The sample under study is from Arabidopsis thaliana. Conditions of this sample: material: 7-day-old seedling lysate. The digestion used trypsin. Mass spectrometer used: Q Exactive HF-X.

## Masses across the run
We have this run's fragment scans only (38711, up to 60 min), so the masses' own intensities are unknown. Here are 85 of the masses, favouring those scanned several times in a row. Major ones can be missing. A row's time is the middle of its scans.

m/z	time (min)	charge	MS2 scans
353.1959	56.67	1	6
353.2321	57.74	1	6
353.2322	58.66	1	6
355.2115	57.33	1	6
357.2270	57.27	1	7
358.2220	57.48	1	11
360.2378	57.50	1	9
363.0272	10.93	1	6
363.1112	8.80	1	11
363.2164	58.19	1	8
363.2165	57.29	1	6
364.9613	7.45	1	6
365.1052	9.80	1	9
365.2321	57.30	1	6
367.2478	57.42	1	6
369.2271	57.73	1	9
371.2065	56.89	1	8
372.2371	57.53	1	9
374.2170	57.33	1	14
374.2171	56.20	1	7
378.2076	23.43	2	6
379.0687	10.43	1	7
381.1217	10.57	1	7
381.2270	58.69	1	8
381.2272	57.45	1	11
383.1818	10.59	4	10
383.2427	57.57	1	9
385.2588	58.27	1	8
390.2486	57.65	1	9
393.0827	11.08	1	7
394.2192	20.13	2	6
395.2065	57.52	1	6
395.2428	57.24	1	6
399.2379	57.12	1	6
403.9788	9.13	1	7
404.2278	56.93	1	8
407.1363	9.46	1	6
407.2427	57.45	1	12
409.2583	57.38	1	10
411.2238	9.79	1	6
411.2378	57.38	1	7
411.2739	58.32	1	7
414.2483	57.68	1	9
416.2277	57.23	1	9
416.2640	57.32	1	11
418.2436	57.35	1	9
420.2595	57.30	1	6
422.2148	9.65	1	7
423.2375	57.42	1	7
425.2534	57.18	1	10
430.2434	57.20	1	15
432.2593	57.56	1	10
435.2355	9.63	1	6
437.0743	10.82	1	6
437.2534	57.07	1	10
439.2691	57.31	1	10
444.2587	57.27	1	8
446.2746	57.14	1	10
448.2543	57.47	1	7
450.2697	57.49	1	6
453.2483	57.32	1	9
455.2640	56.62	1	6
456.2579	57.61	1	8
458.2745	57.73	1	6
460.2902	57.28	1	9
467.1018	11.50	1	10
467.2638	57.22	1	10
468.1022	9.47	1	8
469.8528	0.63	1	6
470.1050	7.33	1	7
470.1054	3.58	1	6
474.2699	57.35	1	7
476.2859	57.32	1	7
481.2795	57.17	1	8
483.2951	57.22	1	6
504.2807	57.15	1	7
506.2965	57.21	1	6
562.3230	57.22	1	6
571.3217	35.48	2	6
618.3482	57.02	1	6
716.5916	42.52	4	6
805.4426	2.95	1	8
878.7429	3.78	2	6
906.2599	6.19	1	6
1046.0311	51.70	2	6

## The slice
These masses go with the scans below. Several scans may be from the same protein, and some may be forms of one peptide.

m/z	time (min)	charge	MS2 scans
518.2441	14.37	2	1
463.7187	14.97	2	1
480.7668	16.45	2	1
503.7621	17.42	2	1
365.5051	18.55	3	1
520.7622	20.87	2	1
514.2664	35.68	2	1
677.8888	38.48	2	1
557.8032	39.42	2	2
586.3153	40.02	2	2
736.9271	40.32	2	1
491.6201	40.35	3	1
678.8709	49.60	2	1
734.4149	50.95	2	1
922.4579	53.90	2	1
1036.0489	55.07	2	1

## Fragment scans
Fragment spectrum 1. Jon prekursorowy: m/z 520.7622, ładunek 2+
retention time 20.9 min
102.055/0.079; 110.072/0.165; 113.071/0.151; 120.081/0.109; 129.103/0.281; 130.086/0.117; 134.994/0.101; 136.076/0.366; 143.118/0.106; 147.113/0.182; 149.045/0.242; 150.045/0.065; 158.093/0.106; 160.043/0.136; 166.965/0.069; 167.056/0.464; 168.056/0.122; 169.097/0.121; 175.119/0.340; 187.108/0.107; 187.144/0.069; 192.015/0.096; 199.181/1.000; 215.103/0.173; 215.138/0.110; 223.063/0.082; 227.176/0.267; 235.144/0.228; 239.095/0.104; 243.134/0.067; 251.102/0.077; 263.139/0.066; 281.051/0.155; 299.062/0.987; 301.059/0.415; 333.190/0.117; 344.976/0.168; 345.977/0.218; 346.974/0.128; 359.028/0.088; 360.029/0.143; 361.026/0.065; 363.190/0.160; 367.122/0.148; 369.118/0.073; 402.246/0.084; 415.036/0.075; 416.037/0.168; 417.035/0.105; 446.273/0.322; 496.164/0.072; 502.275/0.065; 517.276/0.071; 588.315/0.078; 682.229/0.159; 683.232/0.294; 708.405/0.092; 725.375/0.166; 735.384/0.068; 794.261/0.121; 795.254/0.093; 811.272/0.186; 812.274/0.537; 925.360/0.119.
Assignment: VDTPASHWK
Certainty: 0.90
Competing matches: none
Fragment annotation: imm(H) (110.072), y1-H2O (129.103), y1-NH3 (130.086), y1 (147.113), a2 (187.108), b2 (215.103), y2 (333.190), y6(2+) (363.190), y6 (725.375)

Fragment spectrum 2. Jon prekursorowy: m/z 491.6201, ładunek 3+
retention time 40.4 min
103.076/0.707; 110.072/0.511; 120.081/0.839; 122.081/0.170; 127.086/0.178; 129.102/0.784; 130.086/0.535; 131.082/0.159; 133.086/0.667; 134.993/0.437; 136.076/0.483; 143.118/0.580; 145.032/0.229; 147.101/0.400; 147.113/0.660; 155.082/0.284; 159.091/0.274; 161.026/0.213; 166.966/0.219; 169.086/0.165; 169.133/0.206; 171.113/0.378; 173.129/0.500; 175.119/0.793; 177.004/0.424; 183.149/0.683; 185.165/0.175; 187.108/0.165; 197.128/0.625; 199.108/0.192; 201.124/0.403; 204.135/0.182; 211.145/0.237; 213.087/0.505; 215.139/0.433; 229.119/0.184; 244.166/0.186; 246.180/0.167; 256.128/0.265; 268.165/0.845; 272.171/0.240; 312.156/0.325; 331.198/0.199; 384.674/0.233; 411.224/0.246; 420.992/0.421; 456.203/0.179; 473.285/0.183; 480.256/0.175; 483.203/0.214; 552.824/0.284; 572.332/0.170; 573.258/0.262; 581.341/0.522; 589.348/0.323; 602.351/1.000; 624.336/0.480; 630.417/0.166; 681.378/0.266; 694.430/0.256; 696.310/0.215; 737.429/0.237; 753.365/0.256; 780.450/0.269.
Assignment: [Carbamidomethyl]-TPLPDVVIIHSPK
Certainty: 0.60
Competing matches: none
Fragment annotation: imm(H) (110.072), y1-H2O (129.102), y1-NH3 (130.086), a1 (131.082), y1 (147.113), y2 (244.166), b2 (256.128), y3 (331.198), y10(2+) (552.824), y5 (581.341), y6 (694.430)

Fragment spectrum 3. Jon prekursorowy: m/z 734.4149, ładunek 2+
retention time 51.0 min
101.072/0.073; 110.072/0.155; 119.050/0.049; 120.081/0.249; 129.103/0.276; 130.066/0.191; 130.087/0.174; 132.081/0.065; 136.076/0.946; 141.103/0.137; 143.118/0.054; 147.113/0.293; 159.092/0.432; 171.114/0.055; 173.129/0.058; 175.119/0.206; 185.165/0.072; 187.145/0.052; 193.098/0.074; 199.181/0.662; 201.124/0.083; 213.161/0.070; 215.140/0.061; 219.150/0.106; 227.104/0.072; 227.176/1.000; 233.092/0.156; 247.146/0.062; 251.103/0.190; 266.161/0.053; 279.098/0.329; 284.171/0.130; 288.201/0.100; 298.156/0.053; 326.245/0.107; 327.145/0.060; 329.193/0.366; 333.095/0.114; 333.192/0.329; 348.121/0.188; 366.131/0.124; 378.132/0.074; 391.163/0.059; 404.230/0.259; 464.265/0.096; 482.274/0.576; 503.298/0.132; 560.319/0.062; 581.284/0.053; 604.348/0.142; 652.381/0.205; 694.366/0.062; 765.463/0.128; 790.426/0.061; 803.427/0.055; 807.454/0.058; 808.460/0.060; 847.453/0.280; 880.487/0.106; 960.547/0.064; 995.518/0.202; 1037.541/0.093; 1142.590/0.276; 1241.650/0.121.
Assignment: LLVFDDLGLPTHK
Certainty: 0.99
Competing matches: none
Fragment annotation: imm(H) (110.072), imm(F) (120.081), y1-H2O (129.103), y1-NH3 (130.087), y1 (147.113), a2 (199.181), b2 (227.176), y2-H2O (266.161), y2 (284.171), b3 (326.245), int(FDD) (378.132), y4-H2O (464.265), y4 (482.274), y6 (652.381), y7 (765.463), y8 (880.487), y9 (995.518), y10 (1142.590), y11 (1241.650)

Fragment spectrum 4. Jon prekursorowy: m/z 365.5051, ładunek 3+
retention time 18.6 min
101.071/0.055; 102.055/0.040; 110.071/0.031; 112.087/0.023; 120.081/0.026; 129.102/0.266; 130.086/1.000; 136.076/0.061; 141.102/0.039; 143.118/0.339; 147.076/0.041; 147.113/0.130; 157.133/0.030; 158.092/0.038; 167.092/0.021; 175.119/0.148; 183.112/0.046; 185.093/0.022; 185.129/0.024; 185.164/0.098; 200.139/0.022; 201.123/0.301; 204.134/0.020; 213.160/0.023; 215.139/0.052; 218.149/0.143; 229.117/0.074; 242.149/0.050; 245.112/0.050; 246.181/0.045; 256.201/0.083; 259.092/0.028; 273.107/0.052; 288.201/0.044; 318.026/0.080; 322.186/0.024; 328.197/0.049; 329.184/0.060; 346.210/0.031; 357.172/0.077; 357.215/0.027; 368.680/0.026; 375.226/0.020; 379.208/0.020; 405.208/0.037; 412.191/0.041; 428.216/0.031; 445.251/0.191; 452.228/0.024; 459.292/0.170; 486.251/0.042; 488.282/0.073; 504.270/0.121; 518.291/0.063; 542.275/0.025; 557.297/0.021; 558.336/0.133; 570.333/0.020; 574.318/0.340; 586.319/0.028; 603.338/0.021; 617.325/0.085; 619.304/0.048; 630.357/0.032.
Assignment: SSPSH[Carbamidomethyl]YGFR
Certainty: 0.40
Competing matches: EEETTEEVK selected as M+1 (confidence 0.15)
Fragment annotation (best match): imm(H) (110.071), imm(R-NH3) (112.087), imm(F) (120.081), imm(Y) (136.076), a2 (147.076), y1-NH3 (158.092), y1 (175.119), y2 (322.186), y5(2+) (368.680), y3 (379.208), y6(2+) (412.191), y4 (542.275)

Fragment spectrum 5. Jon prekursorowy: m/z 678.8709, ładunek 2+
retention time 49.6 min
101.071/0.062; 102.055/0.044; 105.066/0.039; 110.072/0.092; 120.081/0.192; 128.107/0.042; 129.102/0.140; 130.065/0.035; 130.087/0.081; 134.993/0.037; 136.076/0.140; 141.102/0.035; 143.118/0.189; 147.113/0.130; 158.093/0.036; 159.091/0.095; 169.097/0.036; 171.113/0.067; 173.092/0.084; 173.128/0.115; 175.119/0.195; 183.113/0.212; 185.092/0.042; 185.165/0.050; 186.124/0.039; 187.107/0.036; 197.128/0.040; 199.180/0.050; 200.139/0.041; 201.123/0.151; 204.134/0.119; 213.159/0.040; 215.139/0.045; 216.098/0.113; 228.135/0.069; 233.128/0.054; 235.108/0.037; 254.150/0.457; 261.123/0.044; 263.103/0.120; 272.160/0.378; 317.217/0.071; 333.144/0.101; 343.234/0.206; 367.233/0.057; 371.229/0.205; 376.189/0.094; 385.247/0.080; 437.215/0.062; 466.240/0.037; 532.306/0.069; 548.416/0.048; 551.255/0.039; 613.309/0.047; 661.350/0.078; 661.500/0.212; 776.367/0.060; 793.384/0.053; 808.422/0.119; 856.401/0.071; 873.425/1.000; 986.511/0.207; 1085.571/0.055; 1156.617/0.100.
Assignment: VTAVIPYFGYAR
Certainty: 0.99
Competing matches: none
Fragment annotation: imm(F) (120.081), imm(Y) (136.076), int(AV-CO) (143.118), y1-NH3 (158.093), int(AV) (171.113), int(TA) (173.092), a2 (173.128), y1 (175.119), b2-H2O (183.113), int(VI-CO) (185.165), b2 (201.123), int(VI) (213.159), int(PY-CO) (233.128), int(YA) (235.108), b3-H2O (254.150), int(PY) (261.123), b3 (272.160), a4 (343.234), b4 (371.229), int(TAVI) (385.247), y7(2+) (437.215), y4 (466.240), y5 (613.309), y6 (776.367), y7-NH3 (856.401), y7 (873.425), y8 (986.511), y9 (1085.571), y10 (1156.617)

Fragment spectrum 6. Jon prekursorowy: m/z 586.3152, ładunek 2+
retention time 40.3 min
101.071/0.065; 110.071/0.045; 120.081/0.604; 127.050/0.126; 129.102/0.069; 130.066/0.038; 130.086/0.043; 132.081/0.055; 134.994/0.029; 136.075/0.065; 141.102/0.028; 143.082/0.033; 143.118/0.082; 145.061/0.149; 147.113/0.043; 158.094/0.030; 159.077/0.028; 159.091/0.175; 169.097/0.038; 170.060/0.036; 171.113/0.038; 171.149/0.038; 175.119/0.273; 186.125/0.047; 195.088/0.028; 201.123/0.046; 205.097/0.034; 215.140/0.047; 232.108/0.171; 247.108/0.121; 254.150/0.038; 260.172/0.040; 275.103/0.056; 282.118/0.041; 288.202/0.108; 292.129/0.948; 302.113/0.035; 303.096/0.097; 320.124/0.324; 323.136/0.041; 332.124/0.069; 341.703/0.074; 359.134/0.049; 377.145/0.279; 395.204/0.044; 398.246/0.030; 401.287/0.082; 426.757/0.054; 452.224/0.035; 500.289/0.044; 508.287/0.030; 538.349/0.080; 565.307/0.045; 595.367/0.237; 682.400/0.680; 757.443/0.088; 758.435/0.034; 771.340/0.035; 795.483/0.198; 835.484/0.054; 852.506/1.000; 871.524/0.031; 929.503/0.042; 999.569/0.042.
Assignment: D[Carbamidomethyl]FGLSGHILR
Certainty: 0.55
Competing matches: [Carbamidomethyl]-DFGLSGHILR (confidence 0.35)
Fragment annotation (best match): imm(H) (110.071), imm(F) (120.081), int(GL-CO) (143.118), a1 (145.061), y1-NH3 (158.094), int(GL) (171.113), y1 (175.119), int(GH) (195.088), int(LS) (201.123), int(FG) (205.097), int(SGH) (282.118), y2 (288.202), a2 (292.129), b2-H2O (302.113), b2 (320.124), y6(2+) (341.703), b3-H2O (359.134), b3 (377.145), int(LSGH) (395.204), y7(2+) (398.246), y3 (401.287), y8(2+) (426.757), y9(2+) (500.289), y4 (538.349), y5 (595.367), y6 (682.400), b7 (771.340), y7 (795.483), y8-NH3 (835.484), y8 (852.506), y9 (999.569)

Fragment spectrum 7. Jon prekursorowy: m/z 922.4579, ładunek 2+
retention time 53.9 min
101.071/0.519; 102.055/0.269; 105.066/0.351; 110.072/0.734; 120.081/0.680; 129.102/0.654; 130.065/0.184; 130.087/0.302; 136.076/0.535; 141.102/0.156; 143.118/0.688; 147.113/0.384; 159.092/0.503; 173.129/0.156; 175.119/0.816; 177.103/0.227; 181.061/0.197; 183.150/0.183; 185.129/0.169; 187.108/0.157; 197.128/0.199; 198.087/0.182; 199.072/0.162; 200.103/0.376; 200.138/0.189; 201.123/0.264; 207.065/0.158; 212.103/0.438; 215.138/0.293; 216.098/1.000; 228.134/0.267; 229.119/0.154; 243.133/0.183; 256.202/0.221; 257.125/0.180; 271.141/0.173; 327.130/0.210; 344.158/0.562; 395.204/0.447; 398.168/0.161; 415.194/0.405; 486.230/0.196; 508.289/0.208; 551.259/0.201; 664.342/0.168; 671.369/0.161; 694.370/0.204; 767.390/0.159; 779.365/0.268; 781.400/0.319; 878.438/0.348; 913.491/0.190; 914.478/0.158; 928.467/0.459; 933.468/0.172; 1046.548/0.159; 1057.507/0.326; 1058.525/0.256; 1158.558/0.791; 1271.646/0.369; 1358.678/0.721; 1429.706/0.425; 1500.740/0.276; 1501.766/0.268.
Assignment: SQQAASLTEFSWLGYR
Certainty: 0.90
Competing matches: none
Fragment annotation: imm(Q) (101.071), imm(E) (102.055), imm(F) (120.081), imm(Y) (136.076), imm(W) (159.092), int(SL-CO) (173.129), y1 (175.119), int(LT-H2O) (197.128), b2-H2O (198.087), b2-NH3 (199.072), int(QA) (200.103), int(SL) (201.123), int(LT) (215.138), b2 (216.098), int(QQ) (257.125), int(QAA) (271.141), b3-NH3 (327.130), b3 (344.158), y3 (395.204), b4-NH3 (398.168), b4 (415.194), b5 (486.230), y4 (508.289), y5 (694.370), y6 (781.400), y7 (928.467), y8 (1057.507), y9 (1158.558), y10 (1271.646), y11 (1358.678), y12 (1429.706), y13 (1500.740)

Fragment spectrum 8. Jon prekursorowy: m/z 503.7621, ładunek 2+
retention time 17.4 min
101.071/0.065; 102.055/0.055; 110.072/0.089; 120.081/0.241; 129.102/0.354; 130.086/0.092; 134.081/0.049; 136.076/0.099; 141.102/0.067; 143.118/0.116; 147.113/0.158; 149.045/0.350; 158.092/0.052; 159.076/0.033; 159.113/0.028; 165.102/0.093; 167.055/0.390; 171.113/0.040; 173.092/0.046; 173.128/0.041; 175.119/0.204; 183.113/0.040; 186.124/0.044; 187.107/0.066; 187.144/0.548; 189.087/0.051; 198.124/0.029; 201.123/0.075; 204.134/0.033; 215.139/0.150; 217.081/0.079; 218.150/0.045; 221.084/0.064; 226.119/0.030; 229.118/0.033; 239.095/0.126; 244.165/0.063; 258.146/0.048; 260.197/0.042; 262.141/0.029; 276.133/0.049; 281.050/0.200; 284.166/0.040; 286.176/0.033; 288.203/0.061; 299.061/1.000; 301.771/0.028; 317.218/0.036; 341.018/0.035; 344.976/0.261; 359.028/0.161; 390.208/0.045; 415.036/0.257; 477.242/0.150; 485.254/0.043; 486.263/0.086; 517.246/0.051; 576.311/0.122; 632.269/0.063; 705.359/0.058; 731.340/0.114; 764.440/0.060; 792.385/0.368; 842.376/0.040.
Assignment: TLSEVSGTGR
Certainty: 0.99
Competing matches: none
Fragment annotation: imm(E) (102.055), y1-NH3 (158.092), y1 (175.119), a2 (187.144), b2 (215.139), y4 (390.208), y5 (477.242), y6 (576.311), y7 (705.359), y8 (792.385)

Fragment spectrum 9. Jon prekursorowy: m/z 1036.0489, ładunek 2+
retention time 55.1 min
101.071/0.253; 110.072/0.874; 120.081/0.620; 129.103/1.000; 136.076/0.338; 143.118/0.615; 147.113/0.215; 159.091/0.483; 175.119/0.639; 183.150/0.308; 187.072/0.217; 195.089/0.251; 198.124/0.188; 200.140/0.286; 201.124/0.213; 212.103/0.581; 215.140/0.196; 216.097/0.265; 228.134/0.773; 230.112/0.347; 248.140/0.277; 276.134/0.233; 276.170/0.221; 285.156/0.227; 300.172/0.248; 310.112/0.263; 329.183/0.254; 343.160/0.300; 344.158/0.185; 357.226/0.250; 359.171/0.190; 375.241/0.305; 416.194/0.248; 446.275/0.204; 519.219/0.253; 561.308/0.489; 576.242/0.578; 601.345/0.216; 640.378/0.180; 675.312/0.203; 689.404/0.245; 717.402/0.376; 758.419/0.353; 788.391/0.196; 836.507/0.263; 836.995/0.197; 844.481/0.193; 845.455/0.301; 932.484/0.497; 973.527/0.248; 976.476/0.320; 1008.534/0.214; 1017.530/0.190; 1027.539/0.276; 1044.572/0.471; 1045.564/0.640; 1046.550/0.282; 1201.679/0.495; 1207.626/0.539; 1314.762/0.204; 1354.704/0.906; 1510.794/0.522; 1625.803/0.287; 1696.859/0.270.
Assignment: KFVADGVFYAELNEVLTR
Certainty: 0.99
Competing matches: none
Fragment annotation: imm(F) (120.081), imm(Y) (136.076), y1 (175.119), b2 (276.170), int(NEV) (343.160), b3-H2O (357.226), b3 (375.241), b4 (446.275), b5 (561.308), a7 (689.404), b7 (717.402), y7 (844.481), y8 (973.527), b9 (1027.539), y9 (1044.572), y10 (1207.626), y11 (1354.704), y13 (1510.794), y14 (1625.803), y15 (1696.859)

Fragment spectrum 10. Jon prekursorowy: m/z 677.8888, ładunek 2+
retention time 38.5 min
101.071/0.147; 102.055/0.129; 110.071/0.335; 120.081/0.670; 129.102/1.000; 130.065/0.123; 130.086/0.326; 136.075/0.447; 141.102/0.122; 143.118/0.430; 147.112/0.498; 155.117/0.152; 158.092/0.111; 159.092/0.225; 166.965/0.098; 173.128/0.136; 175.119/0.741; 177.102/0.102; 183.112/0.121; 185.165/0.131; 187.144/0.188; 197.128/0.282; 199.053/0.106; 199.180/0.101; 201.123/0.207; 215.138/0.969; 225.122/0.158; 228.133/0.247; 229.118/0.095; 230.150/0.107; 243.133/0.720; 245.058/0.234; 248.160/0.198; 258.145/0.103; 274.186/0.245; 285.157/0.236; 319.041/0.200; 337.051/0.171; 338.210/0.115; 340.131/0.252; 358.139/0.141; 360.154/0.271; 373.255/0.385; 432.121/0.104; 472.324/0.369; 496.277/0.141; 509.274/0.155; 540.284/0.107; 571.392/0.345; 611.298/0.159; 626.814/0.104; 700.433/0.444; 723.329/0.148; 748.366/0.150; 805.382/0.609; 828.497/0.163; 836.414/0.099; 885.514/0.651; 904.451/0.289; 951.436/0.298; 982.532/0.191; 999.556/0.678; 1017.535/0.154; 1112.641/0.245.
Assignment: ELLNGQEVVVVR
Certainty: 0.99
Competing matches: none
Fragment annotation: imm(Q) (101.071), a1 (102.055), y1-NH3 (158.092), y1 (175.119), a2 (215.138), b2-H2O (225.122), b2 (243.133), y2 (274.186), int(LNG) (285.157), b3-H2O (338.210), y3 (373.255), y4 (472.324), b5-H2O (509.274), y5 (571.392), y6 (700.433), y7 (828.497), y8 (885.514), y9 (999.556), y10 (1112.641)

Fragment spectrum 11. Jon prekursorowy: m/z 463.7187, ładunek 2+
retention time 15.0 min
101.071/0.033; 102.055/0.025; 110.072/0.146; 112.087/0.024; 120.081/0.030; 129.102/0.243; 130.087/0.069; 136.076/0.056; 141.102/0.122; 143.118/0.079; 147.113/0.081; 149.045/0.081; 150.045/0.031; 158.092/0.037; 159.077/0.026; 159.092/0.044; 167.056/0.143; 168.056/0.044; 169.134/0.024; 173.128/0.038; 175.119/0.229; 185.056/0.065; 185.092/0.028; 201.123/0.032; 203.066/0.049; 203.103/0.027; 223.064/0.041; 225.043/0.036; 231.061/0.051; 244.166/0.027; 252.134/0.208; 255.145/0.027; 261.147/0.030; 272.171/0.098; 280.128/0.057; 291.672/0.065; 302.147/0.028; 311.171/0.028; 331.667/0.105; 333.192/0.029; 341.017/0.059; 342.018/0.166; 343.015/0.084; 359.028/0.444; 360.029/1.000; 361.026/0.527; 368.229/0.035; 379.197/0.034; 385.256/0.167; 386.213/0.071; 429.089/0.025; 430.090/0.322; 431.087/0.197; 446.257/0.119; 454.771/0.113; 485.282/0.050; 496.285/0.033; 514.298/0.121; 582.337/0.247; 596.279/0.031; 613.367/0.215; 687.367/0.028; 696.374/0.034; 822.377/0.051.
Assignment: DDNPVNPR
Certainty: 0.90
Competing matches: none
Fragment annotation: imm(R-NH3) (112.087), y1-NH3 (158.092), y1 (175.119), a2 (203.066), b2 (231.061), y2-NH3 (255.145), y2 (272.171), y5(2+) (291.672), y3 (386.213), y4 (485.282), y5 (582.337), y6 (696.374)

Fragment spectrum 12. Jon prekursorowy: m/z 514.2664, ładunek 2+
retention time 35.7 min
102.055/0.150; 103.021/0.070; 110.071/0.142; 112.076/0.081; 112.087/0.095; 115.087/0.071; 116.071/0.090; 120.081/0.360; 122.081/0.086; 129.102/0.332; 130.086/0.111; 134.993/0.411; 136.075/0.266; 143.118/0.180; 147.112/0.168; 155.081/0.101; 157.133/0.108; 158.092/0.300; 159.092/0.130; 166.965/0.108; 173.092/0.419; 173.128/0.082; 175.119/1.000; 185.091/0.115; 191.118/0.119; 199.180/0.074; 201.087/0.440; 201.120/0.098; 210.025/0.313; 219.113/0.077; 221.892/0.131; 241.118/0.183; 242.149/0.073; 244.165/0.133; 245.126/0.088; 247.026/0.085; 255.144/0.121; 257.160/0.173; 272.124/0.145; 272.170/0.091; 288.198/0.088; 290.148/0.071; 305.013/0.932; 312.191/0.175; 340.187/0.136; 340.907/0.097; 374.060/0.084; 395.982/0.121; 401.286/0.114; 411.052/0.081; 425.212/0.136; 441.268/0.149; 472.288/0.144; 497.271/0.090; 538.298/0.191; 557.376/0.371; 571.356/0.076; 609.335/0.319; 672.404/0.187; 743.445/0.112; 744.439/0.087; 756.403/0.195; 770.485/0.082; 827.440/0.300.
Assignment: AEAFALYSR
Certainty: 0.99
Competing matches: none
Fragment annotation: imm(E) (102.055), imm(R-NH3) (112.087), imm(F) (120.081), imm(Y) (136.075), y1-NH3 (158.092), a2 (173.092), y1 (175.119), b2 (201.087), y2-NH3 (245.126), b3 (272.124), int(AFA) (290.148), y3 (425.212), y4 (538.298), y5 (609.335), y6 (756.403), y7 (827.440)

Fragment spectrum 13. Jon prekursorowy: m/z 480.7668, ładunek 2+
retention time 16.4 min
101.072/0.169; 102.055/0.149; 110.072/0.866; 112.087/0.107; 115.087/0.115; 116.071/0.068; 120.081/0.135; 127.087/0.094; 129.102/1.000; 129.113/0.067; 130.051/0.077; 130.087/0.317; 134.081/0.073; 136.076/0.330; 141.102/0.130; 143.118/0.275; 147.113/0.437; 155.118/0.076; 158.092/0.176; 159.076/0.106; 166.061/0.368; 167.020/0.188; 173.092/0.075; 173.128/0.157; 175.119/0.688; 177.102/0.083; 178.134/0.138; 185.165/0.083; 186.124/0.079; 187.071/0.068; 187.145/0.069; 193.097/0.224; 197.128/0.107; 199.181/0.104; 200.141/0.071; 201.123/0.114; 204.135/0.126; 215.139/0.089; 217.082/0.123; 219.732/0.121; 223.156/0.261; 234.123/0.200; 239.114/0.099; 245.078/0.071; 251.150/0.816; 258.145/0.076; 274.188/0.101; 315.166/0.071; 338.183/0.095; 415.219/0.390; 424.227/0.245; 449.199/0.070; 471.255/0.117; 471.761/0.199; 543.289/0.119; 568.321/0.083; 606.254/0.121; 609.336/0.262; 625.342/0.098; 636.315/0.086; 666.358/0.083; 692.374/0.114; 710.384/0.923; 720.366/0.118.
Assignment: LHTTAYVR
Certainty: 0.85
Competing matches: none
Fragment annotation: imm(H) (110.072), imm(R-NH3) (112.087), imm(R) (129.113), imm(Y) (136.076), y1-NH3 (158.092), int(TA) (173.092), y1 (175.119), a2 (223.156), int(HT) (239.114), b2 (251.150), y2 (274.188), y7-H2O(2+) (415.219), y7(2+) (424.227), precursor-H2O(2+) (471.761), y5 (609.336), y6-H2O (692.374), y6 (710.384)

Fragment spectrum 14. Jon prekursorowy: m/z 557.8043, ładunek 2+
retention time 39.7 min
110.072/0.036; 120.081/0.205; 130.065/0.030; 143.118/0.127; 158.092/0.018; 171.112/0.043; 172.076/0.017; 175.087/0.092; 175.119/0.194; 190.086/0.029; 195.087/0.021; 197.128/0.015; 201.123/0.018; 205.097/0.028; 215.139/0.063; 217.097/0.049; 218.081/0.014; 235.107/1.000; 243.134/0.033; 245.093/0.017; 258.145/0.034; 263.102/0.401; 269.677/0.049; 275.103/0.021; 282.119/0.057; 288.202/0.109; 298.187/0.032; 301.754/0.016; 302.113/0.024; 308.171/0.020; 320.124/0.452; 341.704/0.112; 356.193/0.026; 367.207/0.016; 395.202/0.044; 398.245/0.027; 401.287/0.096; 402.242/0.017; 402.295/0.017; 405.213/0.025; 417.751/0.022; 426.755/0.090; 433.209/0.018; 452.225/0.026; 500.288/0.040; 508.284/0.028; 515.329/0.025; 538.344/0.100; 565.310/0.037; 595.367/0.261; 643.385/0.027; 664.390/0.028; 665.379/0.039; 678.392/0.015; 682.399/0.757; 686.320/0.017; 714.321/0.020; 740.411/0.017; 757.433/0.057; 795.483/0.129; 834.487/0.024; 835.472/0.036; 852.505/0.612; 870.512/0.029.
Assignment: DFGLSGHILR
Certainty: 0.99
Competing matches: none
Fragment annotation: imm(H) (110.072), imm(F) (120.081), int(GL-CO) (143.118), y1-NH3 (158.092), int(GL) (171.112), y1 (175.119), int(GH) (195.087), int(LS) (201.123), int(FG) (205.097), a2 (235.107), b2-H2O (245.093), int(GLS) (258.145), b2 (263.102), int(SGH) (282.119), y2 (288.202), y5(2+) (298.187), b3-H2O (302.113), int(GHI) (308.171), b3 (320.124), y6(2+) (341.704), int(LSGH) (395.202), y7(2+) (398.245), y3 (401.287), a4 (405.213), y8-H2O(2+) (417.751), y8(2+) (426.755), b4 (433.209), y9(2+) (500.288), y4 (538.344), y5 (595.367), y6-H2O (664.390), y6 (682.399), b7 (714.321), y7 (795.483), y8-H2O (834.487), y8-NH3 (835.472), y8 (852.505)

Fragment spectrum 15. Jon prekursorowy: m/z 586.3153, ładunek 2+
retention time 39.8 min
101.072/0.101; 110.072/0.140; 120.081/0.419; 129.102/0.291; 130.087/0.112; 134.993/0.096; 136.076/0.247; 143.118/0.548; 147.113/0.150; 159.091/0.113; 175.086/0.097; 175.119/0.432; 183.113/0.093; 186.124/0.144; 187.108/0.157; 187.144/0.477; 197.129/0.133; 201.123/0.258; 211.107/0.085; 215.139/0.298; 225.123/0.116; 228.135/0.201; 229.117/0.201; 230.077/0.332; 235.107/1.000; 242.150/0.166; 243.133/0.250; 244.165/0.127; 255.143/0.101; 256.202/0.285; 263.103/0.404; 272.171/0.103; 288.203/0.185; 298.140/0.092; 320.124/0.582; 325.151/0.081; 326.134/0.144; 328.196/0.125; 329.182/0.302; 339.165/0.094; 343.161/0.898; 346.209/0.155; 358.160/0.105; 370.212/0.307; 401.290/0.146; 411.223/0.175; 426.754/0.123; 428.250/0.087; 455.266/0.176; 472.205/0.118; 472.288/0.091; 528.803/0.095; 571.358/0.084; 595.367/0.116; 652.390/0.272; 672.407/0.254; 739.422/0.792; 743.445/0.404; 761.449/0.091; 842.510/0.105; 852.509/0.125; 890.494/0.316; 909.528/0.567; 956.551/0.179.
Relative to scan 14, the neutral mass is about 57.02 Da heavier. Shared peaks include that scan's b2, b3, y1, y2 and y3. Shifted by that mass, divided by the ion's charge: that scan's y4 to 595.367, y5 to 652.390, y6 to 739.422, y6(2+) to 370.212, y7 to 852.509.
Assignment: DFGLSGH[Carbamidomethyl]ILR
Certainty: 0.90
Competing matches: none
Fragment annotation: imm(H) (110.072), imm(F) (120.081), y1 (175.119), a2 (235.107), b2 (263.103), y2 (288.203), b3 (320.124), y6(2+) (370.212), y3 (401.290), y7(2+) (426.754), y8(2+) (455.266), y9(2+) (528.803), y4 (595.367), y5 (652.390), y6 (739.422), y7 (852.509), y8 (909.528)

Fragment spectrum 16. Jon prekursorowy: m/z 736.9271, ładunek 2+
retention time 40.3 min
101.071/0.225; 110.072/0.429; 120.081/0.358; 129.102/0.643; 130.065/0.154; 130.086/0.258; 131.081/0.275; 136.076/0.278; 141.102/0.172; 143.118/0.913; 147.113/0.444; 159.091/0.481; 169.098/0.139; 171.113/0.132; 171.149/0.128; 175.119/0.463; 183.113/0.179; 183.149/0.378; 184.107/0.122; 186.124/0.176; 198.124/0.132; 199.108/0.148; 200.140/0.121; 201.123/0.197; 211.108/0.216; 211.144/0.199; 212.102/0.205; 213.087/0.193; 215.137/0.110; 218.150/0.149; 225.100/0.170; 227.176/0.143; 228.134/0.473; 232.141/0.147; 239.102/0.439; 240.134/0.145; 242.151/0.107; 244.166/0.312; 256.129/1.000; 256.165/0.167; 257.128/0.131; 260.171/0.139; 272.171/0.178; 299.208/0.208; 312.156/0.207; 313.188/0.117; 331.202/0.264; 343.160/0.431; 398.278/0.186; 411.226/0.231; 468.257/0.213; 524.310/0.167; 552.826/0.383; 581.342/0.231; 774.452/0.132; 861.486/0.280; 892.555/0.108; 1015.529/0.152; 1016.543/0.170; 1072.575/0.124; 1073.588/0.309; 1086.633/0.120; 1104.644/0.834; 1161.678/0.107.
Assignment: [Carbamidomethyl]-TPLPDVVIIHSPK
Certainty: 0.45
Competing matches: none
Fragment annotation: imm(H) (110.072), y1-H2O (129.102), y1-NH3 (130.086), a1 (131.081), y1 (147.113), a2 (228.134), y2 (244.166), b2 (256.129), int(PDV) (312.156), y3-H2O (313.188), y3 (331.202), int(PDVV) (411.226), y4 (468.257), int(PDVVI) (524.310), y10(2+) (552.826), y5 (581.342), y8 (892.555), y10-H2O (1086.633), y10 (1104.644)

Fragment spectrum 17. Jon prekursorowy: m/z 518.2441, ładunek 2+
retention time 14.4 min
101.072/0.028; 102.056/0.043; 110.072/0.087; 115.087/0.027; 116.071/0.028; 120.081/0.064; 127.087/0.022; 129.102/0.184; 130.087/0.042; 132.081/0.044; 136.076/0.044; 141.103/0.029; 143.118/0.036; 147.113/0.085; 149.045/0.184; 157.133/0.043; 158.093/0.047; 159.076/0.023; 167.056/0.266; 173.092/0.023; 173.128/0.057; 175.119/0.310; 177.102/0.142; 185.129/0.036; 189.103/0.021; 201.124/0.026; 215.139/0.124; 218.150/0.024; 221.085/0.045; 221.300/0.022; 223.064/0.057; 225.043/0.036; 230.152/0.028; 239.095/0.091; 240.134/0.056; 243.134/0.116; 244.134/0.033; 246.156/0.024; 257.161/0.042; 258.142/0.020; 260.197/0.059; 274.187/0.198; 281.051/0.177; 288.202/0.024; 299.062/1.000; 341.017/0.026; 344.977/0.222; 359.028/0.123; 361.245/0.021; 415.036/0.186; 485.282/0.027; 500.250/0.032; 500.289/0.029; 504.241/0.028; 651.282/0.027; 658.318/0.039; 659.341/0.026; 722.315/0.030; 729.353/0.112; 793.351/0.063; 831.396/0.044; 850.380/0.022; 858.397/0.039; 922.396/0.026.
Assignment: IEAAM[Oxidation]EEAR
Certainty: 0.99
Competing matches: none
Fragment annotation: imm(E) (102.056), y1-NH3 (158.093), y1 (175.119), a2 (215.139), b2 (243.134), y2 (246.156), y4 (504.241), y5 (651.282), y6-CH4SO (658.318), y6 (722.315), y7-CH4SO (729.353), y7 (793.351), y8-CH4SO (858.397), y8 (922.396)

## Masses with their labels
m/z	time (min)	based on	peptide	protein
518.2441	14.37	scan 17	IEAAM[Oxidation]EEAR	Signal recognition particle subunit SRP68 (A0A654GEA1)
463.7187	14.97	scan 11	DDNPVNPR	At1g04680
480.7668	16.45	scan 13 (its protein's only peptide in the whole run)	LHTTAYVR	hypothetical protein (A0A7G2FJE9) (rests on one peptide)
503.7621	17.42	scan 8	TLSEVSGTGR	Large ribosomal subunit protein uL4m (A0A654EZG3)
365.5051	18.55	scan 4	SSPSH[Carbamidomethyl]YGFR (only a guess)	At3g07010, if the peptide is right
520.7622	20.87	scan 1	VDTPASHWK	At1g04680
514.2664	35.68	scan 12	AEAFALYSR	Signal recognition particle subunit SRP68 (A0A654GEA1)
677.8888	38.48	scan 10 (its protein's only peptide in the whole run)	ELLNGQEVVVVR	RPL13AC (rests on one peptide)
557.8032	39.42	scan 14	DFGLSGHILR	rps14
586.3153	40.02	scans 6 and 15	DFGLSGH[Carbamidomethyl]ILR	rps14
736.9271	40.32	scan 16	[Carbamidomethyl]-TPLPDVVIIHSPK (only a guess)	RPS3B, if the peptide is right
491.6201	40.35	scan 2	[Carbamidomethyl]-TPLPDVVIIHSPK (uncertain)	RPS3B, if the peptide is right
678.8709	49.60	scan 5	VTAVIPYFGYAR	PRS1 (or a close relative)
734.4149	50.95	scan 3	LLVFDDLGLPTHK	Large ribosomal subunit protein uL4m (A0A654EZG3)
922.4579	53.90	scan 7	SQQAASLTEFSWLGYR	Signal recognition particle subunit SRP68 (A0A654GEA1)
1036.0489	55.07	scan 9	KFVADGVFYAELNEVLTR	RPS3B (or a close relative)

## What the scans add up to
- Scans 1 and 11: 2 peptides of Probable pectate lyase 1 (At1g04680, Q940Q1). These scans cover residues 127-134 and 361-369 of its 431 residues.
- Scans 3 and 8: 2 peptides of Large ribosomal subunit protein uL4m (At2g20060, A0A654EZG3). These scans cover residues 140-149 and 210-222 of its 300 residues.
- Scans 7, 12 and 17: 3 peptides of Signal recognition particle subunit SRP68 (At5g61970, A0A654GEA1). These scans cover residues 249-273 and 451-459 of its 605 residues.